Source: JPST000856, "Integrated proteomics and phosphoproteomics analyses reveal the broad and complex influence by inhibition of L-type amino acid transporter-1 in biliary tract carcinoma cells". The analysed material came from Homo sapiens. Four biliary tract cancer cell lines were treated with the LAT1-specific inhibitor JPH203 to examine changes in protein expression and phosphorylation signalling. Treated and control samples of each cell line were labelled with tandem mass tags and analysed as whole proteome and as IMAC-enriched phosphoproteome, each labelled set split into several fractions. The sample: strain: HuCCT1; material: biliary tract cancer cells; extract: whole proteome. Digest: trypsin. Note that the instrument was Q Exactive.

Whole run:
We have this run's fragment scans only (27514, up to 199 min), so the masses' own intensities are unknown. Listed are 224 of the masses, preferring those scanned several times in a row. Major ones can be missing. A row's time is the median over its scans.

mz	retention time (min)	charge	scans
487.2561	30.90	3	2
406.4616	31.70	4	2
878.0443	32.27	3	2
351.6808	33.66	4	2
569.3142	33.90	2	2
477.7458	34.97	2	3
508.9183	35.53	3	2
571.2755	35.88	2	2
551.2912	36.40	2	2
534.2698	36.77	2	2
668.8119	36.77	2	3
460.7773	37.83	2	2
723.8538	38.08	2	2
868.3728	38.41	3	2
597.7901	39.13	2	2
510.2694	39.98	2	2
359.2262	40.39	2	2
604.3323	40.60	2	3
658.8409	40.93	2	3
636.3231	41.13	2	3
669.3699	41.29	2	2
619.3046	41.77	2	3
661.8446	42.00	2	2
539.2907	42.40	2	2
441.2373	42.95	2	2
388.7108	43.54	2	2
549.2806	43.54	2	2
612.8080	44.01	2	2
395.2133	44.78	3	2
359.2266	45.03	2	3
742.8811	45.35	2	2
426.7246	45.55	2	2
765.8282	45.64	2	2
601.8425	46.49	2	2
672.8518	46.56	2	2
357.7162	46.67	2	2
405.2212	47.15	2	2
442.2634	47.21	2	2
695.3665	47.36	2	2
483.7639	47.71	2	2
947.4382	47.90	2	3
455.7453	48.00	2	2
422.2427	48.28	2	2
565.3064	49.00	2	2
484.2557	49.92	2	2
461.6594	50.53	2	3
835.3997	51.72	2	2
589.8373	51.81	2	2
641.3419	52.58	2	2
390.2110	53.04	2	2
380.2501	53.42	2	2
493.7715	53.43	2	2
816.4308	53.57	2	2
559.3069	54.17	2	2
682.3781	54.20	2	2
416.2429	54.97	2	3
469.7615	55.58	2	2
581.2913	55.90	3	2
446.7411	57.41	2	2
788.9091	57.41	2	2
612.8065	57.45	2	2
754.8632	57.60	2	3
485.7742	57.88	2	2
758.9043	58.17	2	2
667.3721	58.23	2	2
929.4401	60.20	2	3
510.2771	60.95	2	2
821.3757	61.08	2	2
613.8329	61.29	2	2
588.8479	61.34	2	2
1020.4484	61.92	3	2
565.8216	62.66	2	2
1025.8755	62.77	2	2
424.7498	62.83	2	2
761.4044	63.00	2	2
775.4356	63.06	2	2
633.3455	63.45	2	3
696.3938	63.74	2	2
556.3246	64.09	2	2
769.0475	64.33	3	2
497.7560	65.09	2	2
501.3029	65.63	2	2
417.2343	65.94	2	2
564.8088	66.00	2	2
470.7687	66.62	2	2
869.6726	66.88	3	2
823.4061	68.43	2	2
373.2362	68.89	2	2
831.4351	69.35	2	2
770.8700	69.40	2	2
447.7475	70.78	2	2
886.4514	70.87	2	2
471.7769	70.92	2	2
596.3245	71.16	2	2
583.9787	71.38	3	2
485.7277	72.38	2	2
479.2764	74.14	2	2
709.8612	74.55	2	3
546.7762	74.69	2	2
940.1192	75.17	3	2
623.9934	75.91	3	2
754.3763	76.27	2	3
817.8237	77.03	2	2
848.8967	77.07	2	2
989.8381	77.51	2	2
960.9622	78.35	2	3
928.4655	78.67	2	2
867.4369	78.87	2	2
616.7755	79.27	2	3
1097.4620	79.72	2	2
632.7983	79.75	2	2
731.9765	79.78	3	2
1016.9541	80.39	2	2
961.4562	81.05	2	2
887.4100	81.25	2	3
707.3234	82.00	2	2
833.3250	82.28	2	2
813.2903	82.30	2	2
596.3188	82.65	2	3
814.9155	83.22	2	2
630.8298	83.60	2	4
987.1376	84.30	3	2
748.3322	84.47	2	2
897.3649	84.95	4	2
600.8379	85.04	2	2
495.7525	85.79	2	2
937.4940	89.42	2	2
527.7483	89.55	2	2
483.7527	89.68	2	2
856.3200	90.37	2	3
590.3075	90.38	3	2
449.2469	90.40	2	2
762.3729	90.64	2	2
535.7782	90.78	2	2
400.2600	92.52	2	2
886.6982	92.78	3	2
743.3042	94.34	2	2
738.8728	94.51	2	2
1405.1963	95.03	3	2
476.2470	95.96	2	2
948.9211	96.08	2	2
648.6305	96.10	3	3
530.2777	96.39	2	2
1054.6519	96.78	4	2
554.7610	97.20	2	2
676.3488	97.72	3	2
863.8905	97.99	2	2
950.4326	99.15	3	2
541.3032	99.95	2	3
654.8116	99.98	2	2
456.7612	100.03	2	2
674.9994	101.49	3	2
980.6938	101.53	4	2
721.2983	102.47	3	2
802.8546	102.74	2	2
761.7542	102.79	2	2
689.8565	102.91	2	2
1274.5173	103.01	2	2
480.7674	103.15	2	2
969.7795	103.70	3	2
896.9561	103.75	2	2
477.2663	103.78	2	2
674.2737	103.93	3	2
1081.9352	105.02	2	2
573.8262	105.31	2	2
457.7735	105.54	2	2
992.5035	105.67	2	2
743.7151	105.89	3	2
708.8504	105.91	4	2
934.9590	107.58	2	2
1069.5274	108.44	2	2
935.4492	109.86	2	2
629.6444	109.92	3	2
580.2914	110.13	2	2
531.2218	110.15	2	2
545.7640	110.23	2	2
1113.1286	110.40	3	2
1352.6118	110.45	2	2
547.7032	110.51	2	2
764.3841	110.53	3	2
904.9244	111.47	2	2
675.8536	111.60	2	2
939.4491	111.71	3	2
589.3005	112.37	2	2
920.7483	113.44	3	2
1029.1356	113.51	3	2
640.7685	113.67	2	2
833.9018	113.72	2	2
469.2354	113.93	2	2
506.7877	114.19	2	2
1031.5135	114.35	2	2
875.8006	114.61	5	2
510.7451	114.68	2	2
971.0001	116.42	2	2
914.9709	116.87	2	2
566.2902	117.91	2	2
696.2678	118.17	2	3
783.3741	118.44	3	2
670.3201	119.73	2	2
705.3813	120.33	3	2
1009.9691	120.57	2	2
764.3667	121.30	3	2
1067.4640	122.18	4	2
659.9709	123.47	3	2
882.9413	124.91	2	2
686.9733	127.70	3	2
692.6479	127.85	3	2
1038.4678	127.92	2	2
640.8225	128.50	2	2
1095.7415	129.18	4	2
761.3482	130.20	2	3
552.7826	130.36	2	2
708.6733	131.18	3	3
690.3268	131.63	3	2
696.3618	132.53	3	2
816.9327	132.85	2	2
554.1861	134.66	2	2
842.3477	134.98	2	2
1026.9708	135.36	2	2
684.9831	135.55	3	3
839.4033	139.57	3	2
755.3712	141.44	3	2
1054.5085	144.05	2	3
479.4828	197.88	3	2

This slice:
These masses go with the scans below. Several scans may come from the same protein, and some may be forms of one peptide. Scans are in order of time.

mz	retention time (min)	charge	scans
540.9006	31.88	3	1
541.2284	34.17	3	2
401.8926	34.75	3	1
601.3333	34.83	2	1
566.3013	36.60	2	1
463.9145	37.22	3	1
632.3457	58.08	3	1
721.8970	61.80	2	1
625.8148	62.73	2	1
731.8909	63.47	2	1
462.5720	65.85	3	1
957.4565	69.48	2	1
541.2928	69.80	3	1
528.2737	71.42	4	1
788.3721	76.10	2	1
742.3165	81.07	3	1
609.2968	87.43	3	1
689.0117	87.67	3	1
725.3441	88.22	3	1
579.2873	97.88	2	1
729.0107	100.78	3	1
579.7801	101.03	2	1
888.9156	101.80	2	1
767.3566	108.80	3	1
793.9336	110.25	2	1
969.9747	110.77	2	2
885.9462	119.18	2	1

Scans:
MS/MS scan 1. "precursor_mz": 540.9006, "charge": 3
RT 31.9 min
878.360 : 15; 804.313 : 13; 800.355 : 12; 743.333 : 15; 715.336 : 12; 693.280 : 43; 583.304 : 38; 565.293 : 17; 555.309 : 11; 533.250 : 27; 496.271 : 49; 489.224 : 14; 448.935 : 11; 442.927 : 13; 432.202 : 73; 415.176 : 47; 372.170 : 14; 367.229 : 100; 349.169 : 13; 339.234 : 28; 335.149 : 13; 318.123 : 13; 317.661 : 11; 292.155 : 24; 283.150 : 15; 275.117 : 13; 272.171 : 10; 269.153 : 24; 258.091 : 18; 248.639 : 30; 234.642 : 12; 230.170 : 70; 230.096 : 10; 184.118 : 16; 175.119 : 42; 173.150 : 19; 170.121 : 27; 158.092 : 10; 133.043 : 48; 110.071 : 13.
Interpretation: [TMT6plex]-HESC[Carbamidomethyl]GQC[Carbamidomethyl]TPC[Carbamidomethyl]R
Probability correct: 0.99
Source protein: NADH dehydrogenase [ubiquinone] flavoprotein 1, mitochondrial (NDUFV1, P49821)
Fragment assignments: 110.071 [imm H], 133.043 [imm C(cam)], 158.092 [y1-NH3], 175.119 [y1], 184.118 [b1++], 230.096 [PC[Carbamidomethyl]-CO internal], 230.170 [whole tag], 248.639 [b2++], 258.091 [PC[Carbamidomethyl] internal], 283.150 [b3-H2O++], 292.155 [b3++], 318.123 [y2-NH3], 335.149 [y2], 339.234 [a1], 367.229 [b1], 372.170 [b4++], 415.176 [y3-NH3], 432.202 [y3], 496.271 [b2], 533.250 [y4], 555.309 [a3], 565.293 [b3-H2O], 583.304 [b3], 693.280 [y5], 715.336 [a4], 743.333 [b4], 800.355 [b5], 804.313 [y6-NH3], 878.360 [y7]

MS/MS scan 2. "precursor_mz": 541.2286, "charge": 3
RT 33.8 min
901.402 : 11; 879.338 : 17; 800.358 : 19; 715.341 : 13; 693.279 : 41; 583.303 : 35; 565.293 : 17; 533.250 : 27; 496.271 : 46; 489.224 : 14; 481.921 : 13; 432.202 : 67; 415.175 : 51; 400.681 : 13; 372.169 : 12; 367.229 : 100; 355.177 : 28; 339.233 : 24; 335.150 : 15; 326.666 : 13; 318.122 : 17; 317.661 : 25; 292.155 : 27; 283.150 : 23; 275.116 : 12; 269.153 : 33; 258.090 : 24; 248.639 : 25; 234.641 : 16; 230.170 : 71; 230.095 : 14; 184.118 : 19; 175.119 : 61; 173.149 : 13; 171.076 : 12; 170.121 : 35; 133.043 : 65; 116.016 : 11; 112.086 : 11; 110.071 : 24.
Relative to scan 1, the neutral mass is about 0.98 Da heavier. Shared peaks include scan 1's b3++, b4++, b5, y1, y2, y3, y4 and y5. Moved by the same mass: that scan's y7 to 879.338.
Interpretation: [TMT6plex]-HESC[Carbamidomethyl]GQ[Deamidated]C[Carbamidomethyl]TPC[Carbamidomethyl]R
Probability correct: 0.99
Source protein: NADH dehydrogenase [ubiquinone] flavoprotein 1, mitochondrial (NDUFV1, P49821)
Fragment assignments: 110.071 [imm H], 112.086 [imm R-NH3], 133.043 [imm C(cam)], 175.119 [y1], 184.118 [b1++], 230.095 [PC[Carbamidomethyl]-CO internal], 230.170 [whole tag], 248.639 [b2++], 258.090 [PC[Carbamidomethyl] internal], 283.150 [b3-H2O++], 292.155 [b3++], 318.122 [y2-NH3], 335.150 [y2], 339.233 [a1], 367.229 [b1], 372.169 [b4++], 400.681 [b5++], 415.175 [y3-NH3], 432.202 [y3], 496.271 [b2], 533.250 [y4], 565.293 [b3-H2O], 583.303 [b3], 693.279 [y5], 800.358 [b5], 879.338 [y7]

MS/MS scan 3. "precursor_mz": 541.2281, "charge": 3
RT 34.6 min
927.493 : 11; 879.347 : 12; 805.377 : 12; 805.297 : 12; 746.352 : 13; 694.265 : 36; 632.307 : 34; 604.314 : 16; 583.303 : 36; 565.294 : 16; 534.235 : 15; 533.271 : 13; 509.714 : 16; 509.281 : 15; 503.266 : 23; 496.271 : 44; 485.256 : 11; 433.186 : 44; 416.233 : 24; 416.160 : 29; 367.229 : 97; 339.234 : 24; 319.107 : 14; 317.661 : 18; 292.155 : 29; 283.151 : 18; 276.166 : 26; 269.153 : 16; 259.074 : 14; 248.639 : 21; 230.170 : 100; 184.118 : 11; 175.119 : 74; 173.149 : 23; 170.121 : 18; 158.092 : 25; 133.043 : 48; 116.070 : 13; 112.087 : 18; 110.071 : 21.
Interpretation: no reliable match

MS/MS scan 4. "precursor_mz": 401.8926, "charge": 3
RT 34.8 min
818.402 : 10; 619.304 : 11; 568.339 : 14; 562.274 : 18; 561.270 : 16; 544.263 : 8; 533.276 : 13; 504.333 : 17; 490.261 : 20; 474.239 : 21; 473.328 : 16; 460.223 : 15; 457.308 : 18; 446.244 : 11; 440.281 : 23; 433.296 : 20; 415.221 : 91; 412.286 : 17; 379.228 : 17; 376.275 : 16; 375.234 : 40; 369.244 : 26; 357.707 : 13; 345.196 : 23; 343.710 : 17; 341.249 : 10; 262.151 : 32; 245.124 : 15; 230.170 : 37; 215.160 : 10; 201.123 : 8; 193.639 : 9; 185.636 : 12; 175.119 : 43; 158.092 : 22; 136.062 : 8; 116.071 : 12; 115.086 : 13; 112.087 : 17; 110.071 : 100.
Interpretation: [TMT6plex]-RAQEDISR
Probability correct: 0.99
Source protein: E3 ubiquitin-protein ligase BRE1A (RNF20, Q5VTR2) (or a close relative)
Fragment assignments: 112.087 [imm R-NH3], 158.092 [y1-NH3], 175.119 [y1], 193.639 [b1++], 201.123 [IS internal], 230.170 [whole tag], 245.124 [y2-NH3], 262.151 [y2], 357.707 [b4++], 375.234 [y3], 415.221 [b5++], 440.281 [b2-NH3], 457.308 [b2], 490.261 [y4], 568.339 [b3-NH3], 619.304 [y5], 818.402 [y7]

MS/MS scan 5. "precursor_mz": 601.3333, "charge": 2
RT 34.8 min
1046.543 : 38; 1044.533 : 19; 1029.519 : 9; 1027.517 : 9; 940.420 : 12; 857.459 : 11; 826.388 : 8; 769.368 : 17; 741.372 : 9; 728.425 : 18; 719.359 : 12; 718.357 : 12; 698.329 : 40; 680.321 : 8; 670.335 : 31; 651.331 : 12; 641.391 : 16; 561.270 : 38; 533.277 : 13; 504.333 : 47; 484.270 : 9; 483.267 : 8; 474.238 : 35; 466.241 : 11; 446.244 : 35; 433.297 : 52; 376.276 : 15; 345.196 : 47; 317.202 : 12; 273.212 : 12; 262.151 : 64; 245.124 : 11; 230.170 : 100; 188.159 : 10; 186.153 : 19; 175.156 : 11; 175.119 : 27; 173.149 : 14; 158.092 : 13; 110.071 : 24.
Interpretation: [TMT6plex]-DESHAGK[TMT6plex]
Probability correct: 0.99
Source protein: Protein FAM50A (FAM50A, Q14320) (or a close relative)
Fragment assignments: 110.071 [imm H], 230.170 [whole tag], 317.202 [a1], 345.196 [b1], 376.276 [y1], 433.297 [y2], 446.244 [a2], 474.238 [b2], 504.333 [y3], 533.277 [a3], 561.270 [b3], 641.391 [y4], 670.335 [a4], 680.321 [b4-H2O], 698.329 [b4], 728.425 [y5], 741.372 [a5], 769.368 [b5], 826.388 [b6], 857.459 [y6]

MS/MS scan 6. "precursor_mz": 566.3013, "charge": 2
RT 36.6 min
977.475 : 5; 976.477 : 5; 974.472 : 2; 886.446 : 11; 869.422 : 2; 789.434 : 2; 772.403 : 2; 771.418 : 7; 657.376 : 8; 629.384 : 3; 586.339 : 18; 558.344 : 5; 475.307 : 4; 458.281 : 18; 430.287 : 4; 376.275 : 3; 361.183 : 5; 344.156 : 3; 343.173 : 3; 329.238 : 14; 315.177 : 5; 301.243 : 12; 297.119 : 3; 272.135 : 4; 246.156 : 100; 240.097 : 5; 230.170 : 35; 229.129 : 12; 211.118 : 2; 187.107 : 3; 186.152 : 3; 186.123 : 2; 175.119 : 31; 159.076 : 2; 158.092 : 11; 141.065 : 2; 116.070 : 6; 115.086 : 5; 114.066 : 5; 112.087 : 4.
Interpretation: [TMT6plex]-VEQANN[Deamidated]AR
Probability correct: 0.99
Source protein: Unconventional myosin-VI (MYO6, Q9UM54)
Fragment assignments: 112.087 [imm R-NH3], 158.092 [y1-NH3], 175.119 [y1], 229.129 [y2-NH3], 230.170 [whole tag], 246.156 [y2], 301.243 [a1], 329.238 [b1], 343.173 [y3-H2O], 344.156 [y3-NH3], 361.183 [y3], 430.287 [a2], 458.281 [b2], 558.344 [a3], 586.339 [b3], 629.384 [a4], 657.376 [b4], 771.418 [b5], 869.422 [b6-NH3], 886.446 [b6]

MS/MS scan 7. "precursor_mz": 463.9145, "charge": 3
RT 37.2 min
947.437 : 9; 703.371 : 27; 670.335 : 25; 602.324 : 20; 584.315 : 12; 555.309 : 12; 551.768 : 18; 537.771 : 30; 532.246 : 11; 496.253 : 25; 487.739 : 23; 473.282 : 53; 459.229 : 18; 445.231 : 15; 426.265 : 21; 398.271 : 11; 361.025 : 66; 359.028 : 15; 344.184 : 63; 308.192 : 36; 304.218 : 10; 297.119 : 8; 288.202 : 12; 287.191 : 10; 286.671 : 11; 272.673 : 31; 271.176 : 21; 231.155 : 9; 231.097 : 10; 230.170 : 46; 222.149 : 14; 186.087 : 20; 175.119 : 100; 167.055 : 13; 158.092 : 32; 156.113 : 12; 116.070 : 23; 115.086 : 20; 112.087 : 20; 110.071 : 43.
Interpretation: [TMT6plex]-GREDTEGQIR
Probability correct: 0.99
Source protein: Protein AHNAK2 (AHNAK2, Q8IVF2)
Fragment assignments: 112.087 [imm R-NH3], 158.092 [y1-NH3], 175.119 [y1], 186.087 [GQ internal], 222.149 [b2++], 230.170 [whole tag], 231.097 [TE internal], 271.176 [y2-NH3], 286.671 [b3++], 287.191 [b1], 288.202 [y2], 344.184 [b4++], 426.265 [b2-NH3], 459.229 [b6++], 473.282 [y4], 487.739 [b7++], 551.768 [b8++], 555.309 [b3-NH3], 584.315 [y5-H2O], 602.324 [y5], 670.335 [b4-NH3], 703.371 [y6], 947.437 [y8]

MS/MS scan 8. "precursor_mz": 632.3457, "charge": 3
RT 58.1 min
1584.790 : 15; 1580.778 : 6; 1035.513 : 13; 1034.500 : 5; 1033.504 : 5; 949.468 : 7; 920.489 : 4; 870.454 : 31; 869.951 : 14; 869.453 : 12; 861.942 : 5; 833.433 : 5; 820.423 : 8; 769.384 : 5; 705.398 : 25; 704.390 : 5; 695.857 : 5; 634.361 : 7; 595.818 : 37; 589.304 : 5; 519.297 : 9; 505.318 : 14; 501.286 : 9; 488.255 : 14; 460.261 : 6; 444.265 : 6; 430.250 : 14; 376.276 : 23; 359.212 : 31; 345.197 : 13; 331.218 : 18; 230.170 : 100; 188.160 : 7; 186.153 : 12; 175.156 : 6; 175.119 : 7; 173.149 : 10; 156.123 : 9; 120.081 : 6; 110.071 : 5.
Interpretation: [TMT6plex]-EETK[TMT6plex]EDAEEK[TMT6plex]
Probability correct: 0.99
Source protein: Ran-specific GTPase-activating protein (RANBP1, P43487)
Fragment assignments: 230.170 [whole tag], 331.218 [a1], 359.212 [b1], 376.276 [y1], 460.261 [a2], 488.255 [b2], 505.318 [y2], 589.304 [b3], 595.818 [b6++], 634.361 [y3], 695.857 [b8++], 704.390 [y8++], 705.398 [y4], 820.423 [y5], 949.468 [y6]

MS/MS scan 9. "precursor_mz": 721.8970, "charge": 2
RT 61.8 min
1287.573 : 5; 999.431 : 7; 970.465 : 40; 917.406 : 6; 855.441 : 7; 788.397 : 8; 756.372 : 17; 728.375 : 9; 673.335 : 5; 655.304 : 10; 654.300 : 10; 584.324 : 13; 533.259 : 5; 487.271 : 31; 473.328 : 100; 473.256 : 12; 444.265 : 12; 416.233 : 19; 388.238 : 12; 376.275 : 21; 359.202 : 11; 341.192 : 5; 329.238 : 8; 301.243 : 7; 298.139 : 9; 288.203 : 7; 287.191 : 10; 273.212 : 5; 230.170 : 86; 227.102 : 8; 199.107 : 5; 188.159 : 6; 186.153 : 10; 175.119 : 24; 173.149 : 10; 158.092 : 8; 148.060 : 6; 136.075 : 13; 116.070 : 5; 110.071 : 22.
Interpretation: [TMT6plex]-GQ[Deamidated]GPGEVDPK[TMT6plex]
Probability correct: 0.99
Source protein: NADH dehydrogenase [ubiquinone] 1 beta subcomplex subunit 7 (NDUFB7, P17568)
Fragment assignments: 230.170 [whole tag], 287.191 [b1], 376.275 [y1], 388.238 [a2], 416.233 [b2], 473.256 [b3], 473.328 [y2], 728.375 [a6], 756.372 [b6], 855.441 [b7], 970.465 [b8]

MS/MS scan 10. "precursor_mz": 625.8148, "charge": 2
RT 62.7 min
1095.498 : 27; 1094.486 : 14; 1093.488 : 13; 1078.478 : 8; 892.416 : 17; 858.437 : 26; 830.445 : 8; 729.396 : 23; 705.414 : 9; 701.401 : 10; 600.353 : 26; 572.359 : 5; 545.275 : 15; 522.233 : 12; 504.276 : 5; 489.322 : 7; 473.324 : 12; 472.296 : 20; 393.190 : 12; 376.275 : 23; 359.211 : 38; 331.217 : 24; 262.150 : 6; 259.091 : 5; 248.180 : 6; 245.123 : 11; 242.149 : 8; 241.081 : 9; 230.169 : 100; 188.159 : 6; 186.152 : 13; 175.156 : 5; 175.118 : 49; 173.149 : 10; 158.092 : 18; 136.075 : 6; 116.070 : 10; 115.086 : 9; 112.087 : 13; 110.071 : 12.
Interpretation: [TMT6plex]-ELQEM[Oxidation]EAR
Probability correct: 0.95
Source protein: DnaJ homolog subfamily C member 21 (DNAJC21, Q5F1R6)
Fragment assignments: 112.087 [imm R-NH3], 158.092 [y1-NH3], 175.118 [y1], 230.169 [whole tag], 331.217 [a1], 359.211 [b1], 472.296 [b2], 522.233 [y4], 572.359 [a3], 600.353 [b3], 701.401 [a4], 729.396 [b4], 892.416 [y7]

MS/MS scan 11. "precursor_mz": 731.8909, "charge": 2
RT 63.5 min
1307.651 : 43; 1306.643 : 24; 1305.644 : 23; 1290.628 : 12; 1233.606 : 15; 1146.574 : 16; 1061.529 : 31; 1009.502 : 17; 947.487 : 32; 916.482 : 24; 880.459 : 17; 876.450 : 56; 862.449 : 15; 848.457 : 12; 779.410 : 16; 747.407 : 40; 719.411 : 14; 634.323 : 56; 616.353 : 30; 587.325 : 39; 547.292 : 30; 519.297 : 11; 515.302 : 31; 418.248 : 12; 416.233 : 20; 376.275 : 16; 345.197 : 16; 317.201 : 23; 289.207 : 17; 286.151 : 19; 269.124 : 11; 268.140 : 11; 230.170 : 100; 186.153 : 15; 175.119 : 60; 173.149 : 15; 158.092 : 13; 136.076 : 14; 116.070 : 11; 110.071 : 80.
Interpretation: [TMT6plex]-STESLQ[Deamidated]ANVQR
Probability correct: 0.99
Source protein: Large ribosomal subunit protein eL13 (RPL13, P26373)
Fragment assignments: 158.092 [y1-NH3], 175.119 [y1], 230.170 [whole tag], 286.151 [y2-NH3], 289.207 [a1], 317.201 [b1], 418.248 [b2], 519.297 [a3], 547.292 [b3], 587.325 [y5], 634.323 [b4], 719.411 [a5], 747.407 [b5], 848.457 [a6], 876.450 [b6], 916.482 [y8], 947.487 [b7], 1061.529 [b8], 1146.574 [y10]

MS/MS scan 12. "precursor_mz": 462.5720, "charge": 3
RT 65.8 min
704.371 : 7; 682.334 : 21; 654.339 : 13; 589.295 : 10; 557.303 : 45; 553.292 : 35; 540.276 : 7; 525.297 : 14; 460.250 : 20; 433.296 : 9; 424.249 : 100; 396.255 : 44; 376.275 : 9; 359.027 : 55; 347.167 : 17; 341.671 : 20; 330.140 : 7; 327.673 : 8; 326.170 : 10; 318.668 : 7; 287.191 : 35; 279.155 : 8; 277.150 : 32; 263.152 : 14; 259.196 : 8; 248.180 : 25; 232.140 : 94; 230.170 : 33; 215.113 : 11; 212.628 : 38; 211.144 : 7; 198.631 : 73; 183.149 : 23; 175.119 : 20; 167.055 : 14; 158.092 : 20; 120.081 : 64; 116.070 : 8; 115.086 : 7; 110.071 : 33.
Interpretation: [TMT6plex]-GHEEFPLDGR
Probability correct: 0.99
Source protein: YLP motif-containing protein 1 (YLPM1, P49750)
Fragment assignments: 110.071 [imm H], 120.081 [imm F], 158.092 [y1-NH3], 175.119 [y1], 183.149 [PL-CO internal], 211.144 [PL internal], 212.628 [b2++], 215.113 [y2-NH3], 230.170 [whole tag], 232.140 [y2], 259.196 [a1], 277.150 [b3++], 279.155 [y5++], 287.191 [b1], 326.170 [PLD internal], 330.140 [y3-NH3], 341.671 [b4++], 347.167 [y3], 396.255 [a2], 424.249 [b2], 460.250 [y4], 525.297 [a3], 540.276 [y5-NH3], 553.292 [b3], 557.303 [y5], 654.339 [a4], 682.334 [b4], 704.371 [y6]

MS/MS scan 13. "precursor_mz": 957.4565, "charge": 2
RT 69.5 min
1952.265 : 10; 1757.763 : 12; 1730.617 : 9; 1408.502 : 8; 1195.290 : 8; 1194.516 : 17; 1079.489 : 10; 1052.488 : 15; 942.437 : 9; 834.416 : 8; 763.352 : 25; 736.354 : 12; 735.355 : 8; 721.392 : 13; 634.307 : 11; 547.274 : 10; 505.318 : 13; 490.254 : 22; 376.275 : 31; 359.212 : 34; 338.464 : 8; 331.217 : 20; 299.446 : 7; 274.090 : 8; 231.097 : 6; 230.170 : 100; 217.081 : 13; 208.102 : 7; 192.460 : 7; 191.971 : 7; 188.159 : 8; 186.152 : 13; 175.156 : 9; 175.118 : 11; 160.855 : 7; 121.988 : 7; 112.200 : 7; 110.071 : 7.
Interpretation: [TMT6plex]-EMGSEVSEDSEEK[TMT6plex]
Probability correct: 0.99
Source protein: GRIP and coiled-coil domain-containing protein 2 (GCC2, Q8IWJ2)
Fragment assignments: 230.170 [whole tag], 331.217 [a1], 359.212 [b1], 376.275 [y1], 490.254 [b2], 505.318 [y2], 547.274 [b3], 634.307 [b4], 721.392 [y4], 735.355 [a5], 763.352 [b5], 1052.488 [y7]

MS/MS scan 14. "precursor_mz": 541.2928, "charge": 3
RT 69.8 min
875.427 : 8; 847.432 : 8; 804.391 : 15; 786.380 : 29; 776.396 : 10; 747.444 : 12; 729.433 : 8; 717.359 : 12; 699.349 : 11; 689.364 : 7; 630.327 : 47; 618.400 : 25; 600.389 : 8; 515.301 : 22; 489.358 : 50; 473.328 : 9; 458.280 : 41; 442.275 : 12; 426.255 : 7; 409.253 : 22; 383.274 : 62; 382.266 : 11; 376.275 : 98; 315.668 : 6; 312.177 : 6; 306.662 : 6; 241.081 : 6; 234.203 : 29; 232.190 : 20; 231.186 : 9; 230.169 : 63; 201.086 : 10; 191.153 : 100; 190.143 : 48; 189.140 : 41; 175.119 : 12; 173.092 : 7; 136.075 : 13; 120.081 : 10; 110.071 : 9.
Interpretation: [TMT6plex]-K[Succinyl]GDSSAEELK[TMT6plex]
Probability correct: 0.90
Source protein: Large ribosomal subunit protein eL13 (RPL13, P26373)
Fragment assignments: 173.092 [AE-CO internal], 201.086 [AE internal], 230.169 [whole tag], 306.662 [b3-H2O++], 315.668 [b3++], 376.275 [y1], 458.280 [b1], 489.358 [y2], 515.301 [b2], 600.389 [y3-H2O], 618.400 [y3], 630.327 [b3], 689.364 [a4], 699.349 [b4-H2O], 717.359 [b4], 729.433 [y4-H2O], 747.444 [y4], 776.396 [a5], 786.380 [b5-H2O], 804.391 [b5], 847.432 [a6], 875.427 [b6]

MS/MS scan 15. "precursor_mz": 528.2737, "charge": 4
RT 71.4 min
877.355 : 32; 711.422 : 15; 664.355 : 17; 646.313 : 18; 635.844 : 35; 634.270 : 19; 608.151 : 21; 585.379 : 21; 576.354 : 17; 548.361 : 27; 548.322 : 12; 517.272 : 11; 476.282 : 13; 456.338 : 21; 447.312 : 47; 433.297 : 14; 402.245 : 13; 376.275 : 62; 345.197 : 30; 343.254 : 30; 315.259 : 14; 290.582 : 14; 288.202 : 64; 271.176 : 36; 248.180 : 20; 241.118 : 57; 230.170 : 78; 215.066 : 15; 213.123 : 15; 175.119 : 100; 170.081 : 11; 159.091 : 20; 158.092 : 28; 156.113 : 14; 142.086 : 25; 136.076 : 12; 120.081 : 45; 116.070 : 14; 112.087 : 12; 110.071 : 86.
Interpretation: [TMT6plex]-LLETTDRPDGHQ[Deamidated]N[Deamidated]NLR
Probability correct: 0.50
Also possible: [TMT6plex]-LLETTDRPDGHQ[Deamidated]NN[Deamidated]LR - 0.45
Source protein: Importin subunit beta-1 (KPNB1, Q14974)
Fragment assignments (first sequence): 110.071 [imm H], 112.087 [imm R-NH3], 158.092 [y1-NH3], 175.119 [y1], 230.170 [whole tag], 271.176 [y2-NH3], 288.202 [y2], 315.259 [a1], 343.254 [b1], 402.245 [y3], 456.338 [b2], 517.272 [y4], 585.379 [b3], 635.844 [b9++], 646.313 [y5], 664.355 [b10++]

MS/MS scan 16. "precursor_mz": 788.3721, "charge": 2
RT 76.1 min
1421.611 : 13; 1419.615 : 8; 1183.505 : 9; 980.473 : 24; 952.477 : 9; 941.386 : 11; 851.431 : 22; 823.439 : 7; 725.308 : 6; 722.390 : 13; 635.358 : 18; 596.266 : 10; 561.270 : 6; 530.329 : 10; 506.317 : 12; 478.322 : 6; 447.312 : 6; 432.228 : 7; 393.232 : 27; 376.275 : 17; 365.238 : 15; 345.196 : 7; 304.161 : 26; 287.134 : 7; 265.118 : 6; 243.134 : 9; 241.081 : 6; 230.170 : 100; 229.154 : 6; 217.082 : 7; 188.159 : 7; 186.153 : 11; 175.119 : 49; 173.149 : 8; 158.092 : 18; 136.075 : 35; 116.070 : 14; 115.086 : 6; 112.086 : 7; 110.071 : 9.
Interpretation: [TMT6plex]-YLESEEYQ[Deamidated]ER
Probability correct: 0.98
Source protein: Small ribosomal subunit protein mS40 (MRPS18B, Q9Y676)
Fragment assignments: 112.086 [imm R-NH3], 136.075 [imm Y], 158.092 [y1-NH3], 175.119 [y1], 217.082 [ES internal], 230.170 [whole tag], 243.134 [LE internal], 287.134 [y2-NH3], 304.161 [y2], 365.238 [a1], 393.232 [b1], 478.322 [a2], 506.317 [b2], 596.266 [y4], 635.358 [b3], 722.390 [b4], 725.308 [y5], 823.439 [a5], 851.431 [b5], 941.386 [y7], 952.477 [a6], 980.473 [b6], 1183.505 [y9]

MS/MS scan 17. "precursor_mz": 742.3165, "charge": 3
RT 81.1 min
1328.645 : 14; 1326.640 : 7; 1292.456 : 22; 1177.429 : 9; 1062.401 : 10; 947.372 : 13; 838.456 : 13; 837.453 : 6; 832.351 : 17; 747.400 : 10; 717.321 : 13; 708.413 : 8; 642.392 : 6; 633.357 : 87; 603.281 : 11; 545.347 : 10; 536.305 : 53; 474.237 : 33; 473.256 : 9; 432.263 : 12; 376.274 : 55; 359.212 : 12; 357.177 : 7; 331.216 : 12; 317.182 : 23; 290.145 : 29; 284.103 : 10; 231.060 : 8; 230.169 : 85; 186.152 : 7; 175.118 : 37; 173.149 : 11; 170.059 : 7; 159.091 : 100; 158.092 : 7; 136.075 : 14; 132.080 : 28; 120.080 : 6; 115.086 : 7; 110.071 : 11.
Interpretation: [TMT6plex]-Q[Deamidated]DENDDDDDWNPC[Carbamidomethyl]K[TMT6plex]
Probability correct: 0.99
Source protein: Importin subunit beta-1 (KPNB1, Q14974)
Fragment assignments: 159.091 [imm W], 230.169 [whole tag], 231.060 [DD internal], 317.182 [y3++], 331.216 [a1], 359.212 [b1], 376.274 [y1], 474.237 [b2], 536.305 [y2], 603.281 [b3], 633.357 [y3], 717.321 [b4], 747.400 [y4], 832.351 [b5], 947.372 [b6], 1062.401 [b7], 1177.429 [b8], 1292.456 [b9]

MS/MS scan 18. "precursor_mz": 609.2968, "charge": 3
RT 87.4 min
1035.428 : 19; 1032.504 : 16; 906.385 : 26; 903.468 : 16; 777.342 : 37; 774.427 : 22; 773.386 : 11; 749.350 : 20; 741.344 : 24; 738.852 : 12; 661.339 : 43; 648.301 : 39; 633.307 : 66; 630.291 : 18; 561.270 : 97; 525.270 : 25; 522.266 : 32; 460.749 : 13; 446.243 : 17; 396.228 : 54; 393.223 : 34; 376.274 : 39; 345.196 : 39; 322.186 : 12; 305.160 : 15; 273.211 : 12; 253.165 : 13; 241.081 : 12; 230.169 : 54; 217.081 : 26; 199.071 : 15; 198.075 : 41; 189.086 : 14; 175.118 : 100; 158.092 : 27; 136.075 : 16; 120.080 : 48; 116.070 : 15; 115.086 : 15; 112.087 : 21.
Interpretation: [TMT6plex]-DTDSEEEIREAFR
Probability correct: 0.99
Source protein: Calmodulin-1 (CALM1, P0DP23)
Fragment assignments: 112.087 [imm R-NH3], 120.080 [imm F], 158.092 [y1-NH3], 175.118 [y1], 189.086 [TD-CO internal], 199.071 [TD-H2O internal], 217.081 [TD internal], 230.169 [whole tag], 305.160 [y2-NH3], 322.186 [y2], 345.196 [b1], 393.223 [y3], 396.228 [y6++], 446.243 [b2], 460.749 [y7++], 522.266 [y4], 525.270 [y8++], 561.270 [b3], 630.291 [b4-H2O], 633.307 [y10++], 648.301 [b4], 661.339 [y5-NH3], 741.344 [y12++], 749.350 [a5], 774.427 [y6-NH3], 777.342 [b5], 903.468 [y7-NH3], 906.385 [b6], 1032.504 [y8-NH3], 1035.428 [b7]

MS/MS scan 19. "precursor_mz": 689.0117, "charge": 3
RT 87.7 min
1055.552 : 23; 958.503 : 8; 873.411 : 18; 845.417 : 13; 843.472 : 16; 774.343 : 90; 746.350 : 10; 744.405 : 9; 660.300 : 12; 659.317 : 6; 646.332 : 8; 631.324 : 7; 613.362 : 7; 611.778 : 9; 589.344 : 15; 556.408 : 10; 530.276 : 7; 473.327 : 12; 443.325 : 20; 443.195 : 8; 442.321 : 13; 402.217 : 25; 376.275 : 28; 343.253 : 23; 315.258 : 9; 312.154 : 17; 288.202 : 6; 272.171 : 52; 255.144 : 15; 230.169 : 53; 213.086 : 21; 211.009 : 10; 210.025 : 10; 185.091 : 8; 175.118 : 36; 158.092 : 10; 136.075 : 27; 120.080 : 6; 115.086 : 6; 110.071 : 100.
Interpretation: [TMT6plex]-GDQEN[Deamidated]VHPDVMLVQ[Deamidated]PR
Probability correct: 0.98
Source protein: Importin subunit beta-1 (KPNB1, Q14974)
Fragment assignments: 110.071 [imm H], 158.092 [y1-NH3], 175.118 [y1], 185.091 [PD-CO internal], 213.086 [PD internal], 230.169 [whole tag], 255.144 [y2-NH3], 272.171 [y2], 312.154 [PDV internal], 402.217 [b2], 443.195 [PDVM internal], 530.276 [b3], 611.778 [b9++], 613.362 [y5], 631.324 [a4], 659.317 [b4], 744.405 [y6], 746.350 [a5], 774.343 [b5], 843.472 [y7], 845.417 [a6], 873.411 [b6], 958.503 [y8], 1055.552 [y9]

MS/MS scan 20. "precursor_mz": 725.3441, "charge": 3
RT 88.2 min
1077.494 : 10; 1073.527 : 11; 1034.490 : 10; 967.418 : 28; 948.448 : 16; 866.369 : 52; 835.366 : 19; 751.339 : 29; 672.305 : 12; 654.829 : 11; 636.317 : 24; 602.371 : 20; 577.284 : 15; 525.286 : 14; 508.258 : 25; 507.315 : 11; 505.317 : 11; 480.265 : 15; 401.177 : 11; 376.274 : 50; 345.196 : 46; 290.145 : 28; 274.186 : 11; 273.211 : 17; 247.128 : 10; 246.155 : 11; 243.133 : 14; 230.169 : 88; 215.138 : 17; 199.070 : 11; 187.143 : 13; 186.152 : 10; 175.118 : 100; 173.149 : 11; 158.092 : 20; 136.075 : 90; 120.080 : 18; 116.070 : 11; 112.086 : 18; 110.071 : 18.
Interpretation: [TMT6plex]-DYQDDTLELYNREDR
Probability correct: 0.99
Source protein: YLP motif-containing protein 1 (YLPM1, P49750)
Fragment assignments: 112.086 [imm R-NH3], 136.075 [imm Y], 158.092 [y1-NH3], 175.118 [y1], 187.143 [TL-CO internal], 215.138 [TL internal], 230.169 [whole tag], 243.133 [LE internal], 290.145 [y2], 345.196 [b1], 401.177 [y3-H2O], 480.265 [a2], 508.258 [b2], 636.317 [b3], 654.829 [y10++], 672.305 [y5-NH3], 751.339 [b4], 835.366 [y6-NH3], 866.369 [b5], 948.448 [y7-NH3], 967.418 [b6], 1077.494 [y8-NH3]

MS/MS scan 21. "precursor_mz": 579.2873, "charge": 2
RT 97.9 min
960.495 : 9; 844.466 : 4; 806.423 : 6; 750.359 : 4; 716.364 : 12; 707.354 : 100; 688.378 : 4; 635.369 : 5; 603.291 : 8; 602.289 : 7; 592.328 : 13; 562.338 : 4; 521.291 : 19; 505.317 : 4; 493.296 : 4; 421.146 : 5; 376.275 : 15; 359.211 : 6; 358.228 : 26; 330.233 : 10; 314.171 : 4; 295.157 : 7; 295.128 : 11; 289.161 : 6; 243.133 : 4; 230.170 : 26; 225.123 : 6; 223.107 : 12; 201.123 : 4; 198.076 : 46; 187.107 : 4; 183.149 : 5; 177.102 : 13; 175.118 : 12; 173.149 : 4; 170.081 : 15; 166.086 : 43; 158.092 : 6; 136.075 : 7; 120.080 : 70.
Interpretation: [TMT6plex]-QYADVEGF
Probability correct: 0.99
Source protein: Isoform 2 of Heterogeneous nuclear ribonucleoprotein K (HNRNPK, P61978-2) (or a close relative)
Fragment assignments: 120.080 [imm F], 136.075 [imm Y], 166.086 [y1], 223.107 [y2], 230.170 [whole tag], 330.233 [a1], 358.228 [b1], 493.296 [a2], 521.291 [b2], 592.328 [b3], 707.354 [b4], 806.423 [b5]

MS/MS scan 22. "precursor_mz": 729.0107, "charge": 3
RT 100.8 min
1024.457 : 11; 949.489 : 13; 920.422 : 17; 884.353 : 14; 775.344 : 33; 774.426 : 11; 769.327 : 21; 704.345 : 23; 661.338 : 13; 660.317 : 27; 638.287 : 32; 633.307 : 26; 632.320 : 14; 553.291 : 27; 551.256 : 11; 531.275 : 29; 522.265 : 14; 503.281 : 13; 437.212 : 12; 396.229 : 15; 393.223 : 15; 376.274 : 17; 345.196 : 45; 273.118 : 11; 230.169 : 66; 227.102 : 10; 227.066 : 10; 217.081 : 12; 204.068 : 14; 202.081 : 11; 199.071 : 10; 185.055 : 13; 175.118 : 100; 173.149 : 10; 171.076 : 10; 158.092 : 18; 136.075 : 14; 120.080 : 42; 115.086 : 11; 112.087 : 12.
Interpretation: [TMT6plex]-MK[Succinyl]DTDSEEEIREAFR
Probability correct: 0.40
Source protein: Calmodulin-1 (CALM1, P0DP23), if the peptide is right
Fragment assignments: 112.087 [imm R-NH3], 120.080 [imm F], 158.092 [y1-NH3], 175.118 [y1], 230.169 [whole tag], 393.223 [y3], 396.229 [y6++], 522.265 [y4], 633.307 [y10++], 661.338 [y5-NH3], 704.345 [b3], 774.426 [y6-NH3], 920.422 [b5]

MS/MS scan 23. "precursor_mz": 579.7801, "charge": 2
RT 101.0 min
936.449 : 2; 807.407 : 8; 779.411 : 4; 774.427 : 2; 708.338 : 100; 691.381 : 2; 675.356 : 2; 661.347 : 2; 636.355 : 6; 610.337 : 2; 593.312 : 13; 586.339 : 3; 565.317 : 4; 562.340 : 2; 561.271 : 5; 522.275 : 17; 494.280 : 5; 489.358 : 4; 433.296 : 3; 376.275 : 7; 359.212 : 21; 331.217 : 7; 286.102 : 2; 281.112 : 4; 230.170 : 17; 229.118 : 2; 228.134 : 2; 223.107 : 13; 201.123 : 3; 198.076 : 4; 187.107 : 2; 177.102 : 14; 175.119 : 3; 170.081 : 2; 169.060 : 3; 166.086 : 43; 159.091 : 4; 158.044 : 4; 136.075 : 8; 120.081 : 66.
Against scan 21, the neutral mass is about 0.99 Da heavier. Shared peaks include that scan's y1 and y2. Moved by the same mass: scan 21's b1 to 359.212, b2 to 522.275, b3 to 593.312, b4 to 708.338, b5 to 807.407.
Interpretation: [TMT6plex]-Q[Deamidated]YADVEGF
Probability correct: 0.99
Source protein: Isoform 2 of Heterogeneous nuclear ribonucleoprotein K (HNRNPK, P61978-2) (or a close relative)
Fragment assignments: 120.081 [imm F], 136.075 [imm Y], 166.086 [y1], 201.123 [VE-CO internal], 223.107 [y2], 229.118 [VE internal], 230.170 [whole tag], 331.217 [a1], 359.212 [b1], 494.280 [a2], 522.275 [b2], 565.317 [a3], 593.312 [b3], 708.338 [b4], 779.411 [a5], 807.407 [b5], 936.449 [b6]

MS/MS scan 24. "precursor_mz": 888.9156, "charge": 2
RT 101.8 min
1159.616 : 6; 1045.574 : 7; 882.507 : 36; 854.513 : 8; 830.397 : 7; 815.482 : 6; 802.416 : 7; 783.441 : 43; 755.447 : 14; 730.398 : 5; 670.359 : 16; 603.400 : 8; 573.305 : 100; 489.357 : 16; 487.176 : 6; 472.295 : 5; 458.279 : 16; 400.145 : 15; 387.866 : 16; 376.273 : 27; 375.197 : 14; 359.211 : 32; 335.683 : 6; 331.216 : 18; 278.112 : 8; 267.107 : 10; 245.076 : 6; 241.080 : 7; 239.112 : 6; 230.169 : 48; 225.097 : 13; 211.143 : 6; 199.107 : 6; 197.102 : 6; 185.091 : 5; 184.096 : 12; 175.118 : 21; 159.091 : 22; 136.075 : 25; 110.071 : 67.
Interpretation: [TMT6plex]-EVDPLVYNMSHED
Probability correct: 0.99
Source protein: 26S proteasome regulatory subunit 10B (PSMC6, P62333)
Fragment assignments: 110.071 [imm H], 136.075 [imm Y], 197.102 [SH-CO internal], 211.143 [PL internal], 225.097 [SH internal], 230.169 [whole tag], 239.112 [HE-CO internal], 245.076 [y2-H2O], 267.107 [HE internal], 278.112 [YN internal], 331.216 [a1], 359.211 [b1], 400.145 [y3], 458.279 [b2], 487.176 [y4], 573.305 [b3], 670.359 [b4], 755.447 [a5], 783.441 [b5], 854.513 [a6], 882.507 [b6], 1045.574 [b7], 1159.616 [b8]

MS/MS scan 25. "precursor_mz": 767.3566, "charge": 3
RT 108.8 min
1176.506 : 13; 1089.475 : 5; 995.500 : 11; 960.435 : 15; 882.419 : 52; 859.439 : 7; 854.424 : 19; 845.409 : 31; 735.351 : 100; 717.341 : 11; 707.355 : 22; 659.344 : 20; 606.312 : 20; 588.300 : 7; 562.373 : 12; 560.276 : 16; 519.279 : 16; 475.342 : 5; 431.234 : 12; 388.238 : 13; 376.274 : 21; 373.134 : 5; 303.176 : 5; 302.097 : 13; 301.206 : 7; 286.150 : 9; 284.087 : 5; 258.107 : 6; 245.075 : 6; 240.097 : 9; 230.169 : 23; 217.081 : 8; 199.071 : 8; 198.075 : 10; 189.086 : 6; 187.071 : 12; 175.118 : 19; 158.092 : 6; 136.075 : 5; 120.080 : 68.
Interpretation: [TMT6plex]-ASMSEFLESEDGEVEQQR
Probability correct: 0.99
Source protein: Polycomb protein SUZ12 (SUZ12, Q15022)
Fragment assignments: 120.080 [imm F], 158.092 [y1-NH3], 175.118 [y1], 187.071 [GE internal], 189.086 [SE-CO internal], 199.071 [SE-H2O internal], 217.081 [SE internal], 230.169 [whole tag], 240.097 [EQ-H2O internal], 245.075 [ED internal], 258.107 [EQ internal], 284.087 [EDG-H2O internal], 286.150 [y2-NH3], 301.206 [b1], 302.097 [EDG internal], 303.176 [y2], 388.238 [b2], 431.234 [y3], 519.279 [b3], 560.276 [y4], 588.300 [b4-H2O], 606.312 [b4], 659.344 [y5], 707.355 [a5], 717.341 [b5-H2O], 735.351 [b5], 845.409 [y7], 854.424 [a6], 882.419 [b6], 960.435 [y8], 995.500 [b7], 1089.475 [y9], 1176.506 [y10]

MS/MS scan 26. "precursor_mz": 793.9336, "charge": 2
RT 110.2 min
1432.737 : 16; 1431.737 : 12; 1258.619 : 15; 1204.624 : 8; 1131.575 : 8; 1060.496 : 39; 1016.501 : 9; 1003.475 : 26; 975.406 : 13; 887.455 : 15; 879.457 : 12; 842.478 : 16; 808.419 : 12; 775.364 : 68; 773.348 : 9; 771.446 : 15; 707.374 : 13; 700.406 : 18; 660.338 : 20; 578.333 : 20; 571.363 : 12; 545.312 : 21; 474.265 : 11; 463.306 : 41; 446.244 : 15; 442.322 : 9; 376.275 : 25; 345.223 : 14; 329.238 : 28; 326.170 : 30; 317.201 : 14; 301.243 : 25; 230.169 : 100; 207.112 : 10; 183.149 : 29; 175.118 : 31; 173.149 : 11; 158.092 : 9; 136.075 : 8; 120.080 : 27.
Interpretation: [TMT6plex]-VLEEAAAAEEGLR
Probability correct: 0.99
Source protein: Death-associated protein kinase 3 (DAPK3, O43293)
Fragment assignments: 158.092 [y1-NH3], 175.118 [y1], 230.169 [whole tag], 301.243 [a1], 329.238 [b1], 345.223 [y3], 442.322 [b2], 474.265 [y4], 571.363 [b3], 700.406 [b4], 771.446 [b5], 842.478 [b6], 887.455 [y9], 1016.501 [y10], 1258.619 [y12]

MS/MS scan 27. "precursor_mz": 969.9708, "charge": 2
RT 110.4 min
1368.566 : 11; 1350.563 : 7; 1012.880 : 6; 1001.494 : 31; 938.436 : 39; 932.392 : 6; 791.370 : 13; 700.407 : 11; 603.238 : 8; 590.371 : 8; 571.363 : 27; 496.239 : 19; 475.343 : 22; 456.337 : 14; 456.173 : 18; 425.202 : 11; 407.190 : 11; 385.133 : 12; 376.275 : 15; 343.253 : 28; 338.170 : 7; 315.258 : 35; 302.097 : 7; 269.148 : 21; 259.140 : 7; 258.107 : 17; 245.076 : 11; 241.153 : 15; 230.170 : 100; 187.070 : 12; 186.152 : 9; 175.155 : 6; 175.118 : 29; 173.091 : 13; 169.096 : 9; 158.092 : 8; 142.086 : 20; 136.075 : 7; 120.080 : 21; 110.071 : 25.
Interpretation: [TMT6plex]-ILDQ[Deamidated]GEDFPASEMTR
Probability correct: 0.99
Source protein: Endoplasmic reticulum resident protein 29 (ERP29, P30040)
Fragment assignments: 120.080 [imm F], 158.092 [y1-NH3], 169.096 [PA internal], 175.118 [y1], 187.070 [Q[Deamidated]G internal], 230.170 [whole tag], 245.076 [DQ[Deamidated] internal], 259.140 [y2-NH3], 302.097 [DQ[Deamidated]G internal], 315.258 [a1], 343.253 [b1], 456.337 [b2], 571.363 [b3], 700.407 [b4], 791.370 [y7], 938.436 [y8], 1001.494 [b7], 1350.563 [y12-H2O], 1368.566 [y12]

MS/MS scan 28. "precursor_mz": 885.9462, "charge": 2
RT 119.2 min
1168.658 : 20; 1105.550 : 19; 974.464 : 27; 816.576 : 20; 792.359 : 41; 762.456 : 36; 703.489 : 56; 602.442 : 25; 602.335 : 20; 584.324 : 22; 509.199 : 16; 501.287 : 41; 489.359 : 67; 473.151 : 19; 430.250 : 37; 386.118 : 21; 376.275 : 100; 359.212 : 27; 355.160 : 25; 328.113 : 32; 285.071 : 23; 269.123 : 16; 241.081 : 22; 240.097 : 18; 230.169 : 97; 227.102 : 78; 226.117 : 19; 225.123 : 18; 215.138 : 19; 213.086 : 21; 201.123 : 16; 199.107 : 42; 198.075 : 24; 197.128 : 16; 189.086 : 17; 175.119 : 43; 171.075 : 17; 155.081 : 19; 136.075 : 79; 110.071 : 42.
Interpretation: unidentified

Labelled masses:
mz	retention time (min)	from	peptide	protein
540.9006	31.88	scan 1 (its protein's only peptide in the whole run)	[TMT6plex]-HESC[Carbamidomethyl]GQC[Carbamidomethyl]TPC[Carbamidomethyl]R	NDUFV1 (rests on one peptide)
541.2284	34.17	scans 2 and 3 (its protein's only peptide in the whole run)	[TMT6plex]-HESC[Carbamidomethyl]GQ[Deamidated]C[Carbamidomethyl]TPC[Carbamidomethyl]R	NDUFV1 (rests on one peptide)
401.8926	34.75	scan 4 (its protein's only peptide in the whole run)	[TMT6plex]-RAQEDISR	RNF20 (or a close relative) (rests on one peptide)
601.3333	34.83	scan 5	[TMT6plex]-DESHAGK[TMT6plex]	FAM50A (or a close relative)
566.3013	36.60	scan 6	[TMT6plex]-VEQANN[Deamidated]AR	MYO6
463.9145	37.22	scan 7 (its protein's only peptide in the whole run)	[TMT6plex]-GREDTEGQIR	AHNAK2 (rests on one peptide)
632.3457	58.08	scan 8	[TMT6plex]-EETK[TMT6plex]EDAEEK[TMT6plex]	RANBP1
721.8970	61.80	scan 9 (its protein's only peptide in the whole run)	[TMT6plex]-GQ[Deamidated]GPGEVDPK[TMT6plex]	NDUFB7 (rests on one peptide)
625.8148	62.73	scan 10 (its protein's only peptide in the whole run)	[TMT6plex]-ELQEM[Oxidation]EAR	DNAJC21 (rests on one peptide)
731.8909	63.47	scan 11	[TMT6plex]-STESLQ[Deamidated]ANVQR	RPL13
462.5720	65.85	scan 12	[TMT6plex]-GHEEFPLDGR	YLPM1
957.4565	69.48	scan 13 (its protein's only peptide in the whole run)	[TMT6plex]-EMGSEVSEDSEEK[TMT6plex]	GCC2 (rests on one peptide)
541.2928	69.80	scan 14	[TMT6plex]-K[Succinyl]GDSSAEELK[TMT6plex]	RPL13
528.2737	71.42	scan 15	[TMT6plex]-LLETTDRPDGHQ[Deamidated]N[Deamidated]NLR (site uncertain)	KPNB1
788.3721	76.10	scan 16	[TMT6plex]-YLESEEYQ[Deamidated]ER	MRPS18B
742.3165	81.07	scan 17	[TMT6plex]-Q[Deamidated]DENDDDDDWNPC[Carbamidomethyl]K[TMT6plex]	KPNB1
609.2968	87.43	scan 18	[TMT6plex]-DTDSEEEIREAFR	CALM1
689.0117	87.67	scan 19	[TMT6plex]-GDQEN[Deamidated]VHPDVMLVQ[Deamidated]PR	KPNB1
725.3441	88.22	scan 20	[TMT6plex]-DYQDDTLELYNREDR	YLPM1
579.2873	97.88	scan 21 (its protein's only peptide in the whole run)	[TMT6plex]-QYADVEGF	HNRNPK (or a close relative) (rests on one peptide)
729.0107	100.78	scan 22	[TMT6plex]-MK[Succinyl]DTDSEEEIREAFR (only a guess)	CALM1, if the peptide is right
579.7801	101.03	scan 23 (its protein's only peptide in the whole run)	[TMT6plex]-Q[Deamidated]YADVEGF	HNRNPK (or a close relative) (rests on one peptide)
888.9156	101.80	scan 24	[TMT6plex]-EVDPLVYNMSHED	PSMC6
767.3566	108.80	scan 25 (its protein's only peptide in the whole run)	[TMT6plex]-ASMSEFLESEDGEVEQQR	SUZ12 (rests on one peptide)
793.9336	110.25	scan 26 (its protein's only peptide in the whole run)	[TMT6plex]-VLEEAAAAEEGLR	DAPK3 (rests on one peptide)
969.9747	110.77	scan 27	[TMT6plex]-ILDQ[Deamidated]GEDFPASEMTR	ERP29
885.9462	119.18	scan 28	no label	-

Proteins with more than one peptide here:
- Scans 11 and 14: 2 peptides of Large ribosomal subunit protein eL13 (RPL13, P26373). These scans cover residues 106-116 and 136-145 of its 211 residues.
- Scans 12 and 20: 2 peptides of YLP motif-containing protein 1 (YLPM1, P49750). These scans cover residues 1200-1209 and 1233-1247 of its 2146 residues.
- Scans 15, 17 and 19: 3 peptides of Importin subunit beta-1 (KPNB1, Q14974). These scans cover residues 333-346, 510-525 and 778-793 of its 876 residues.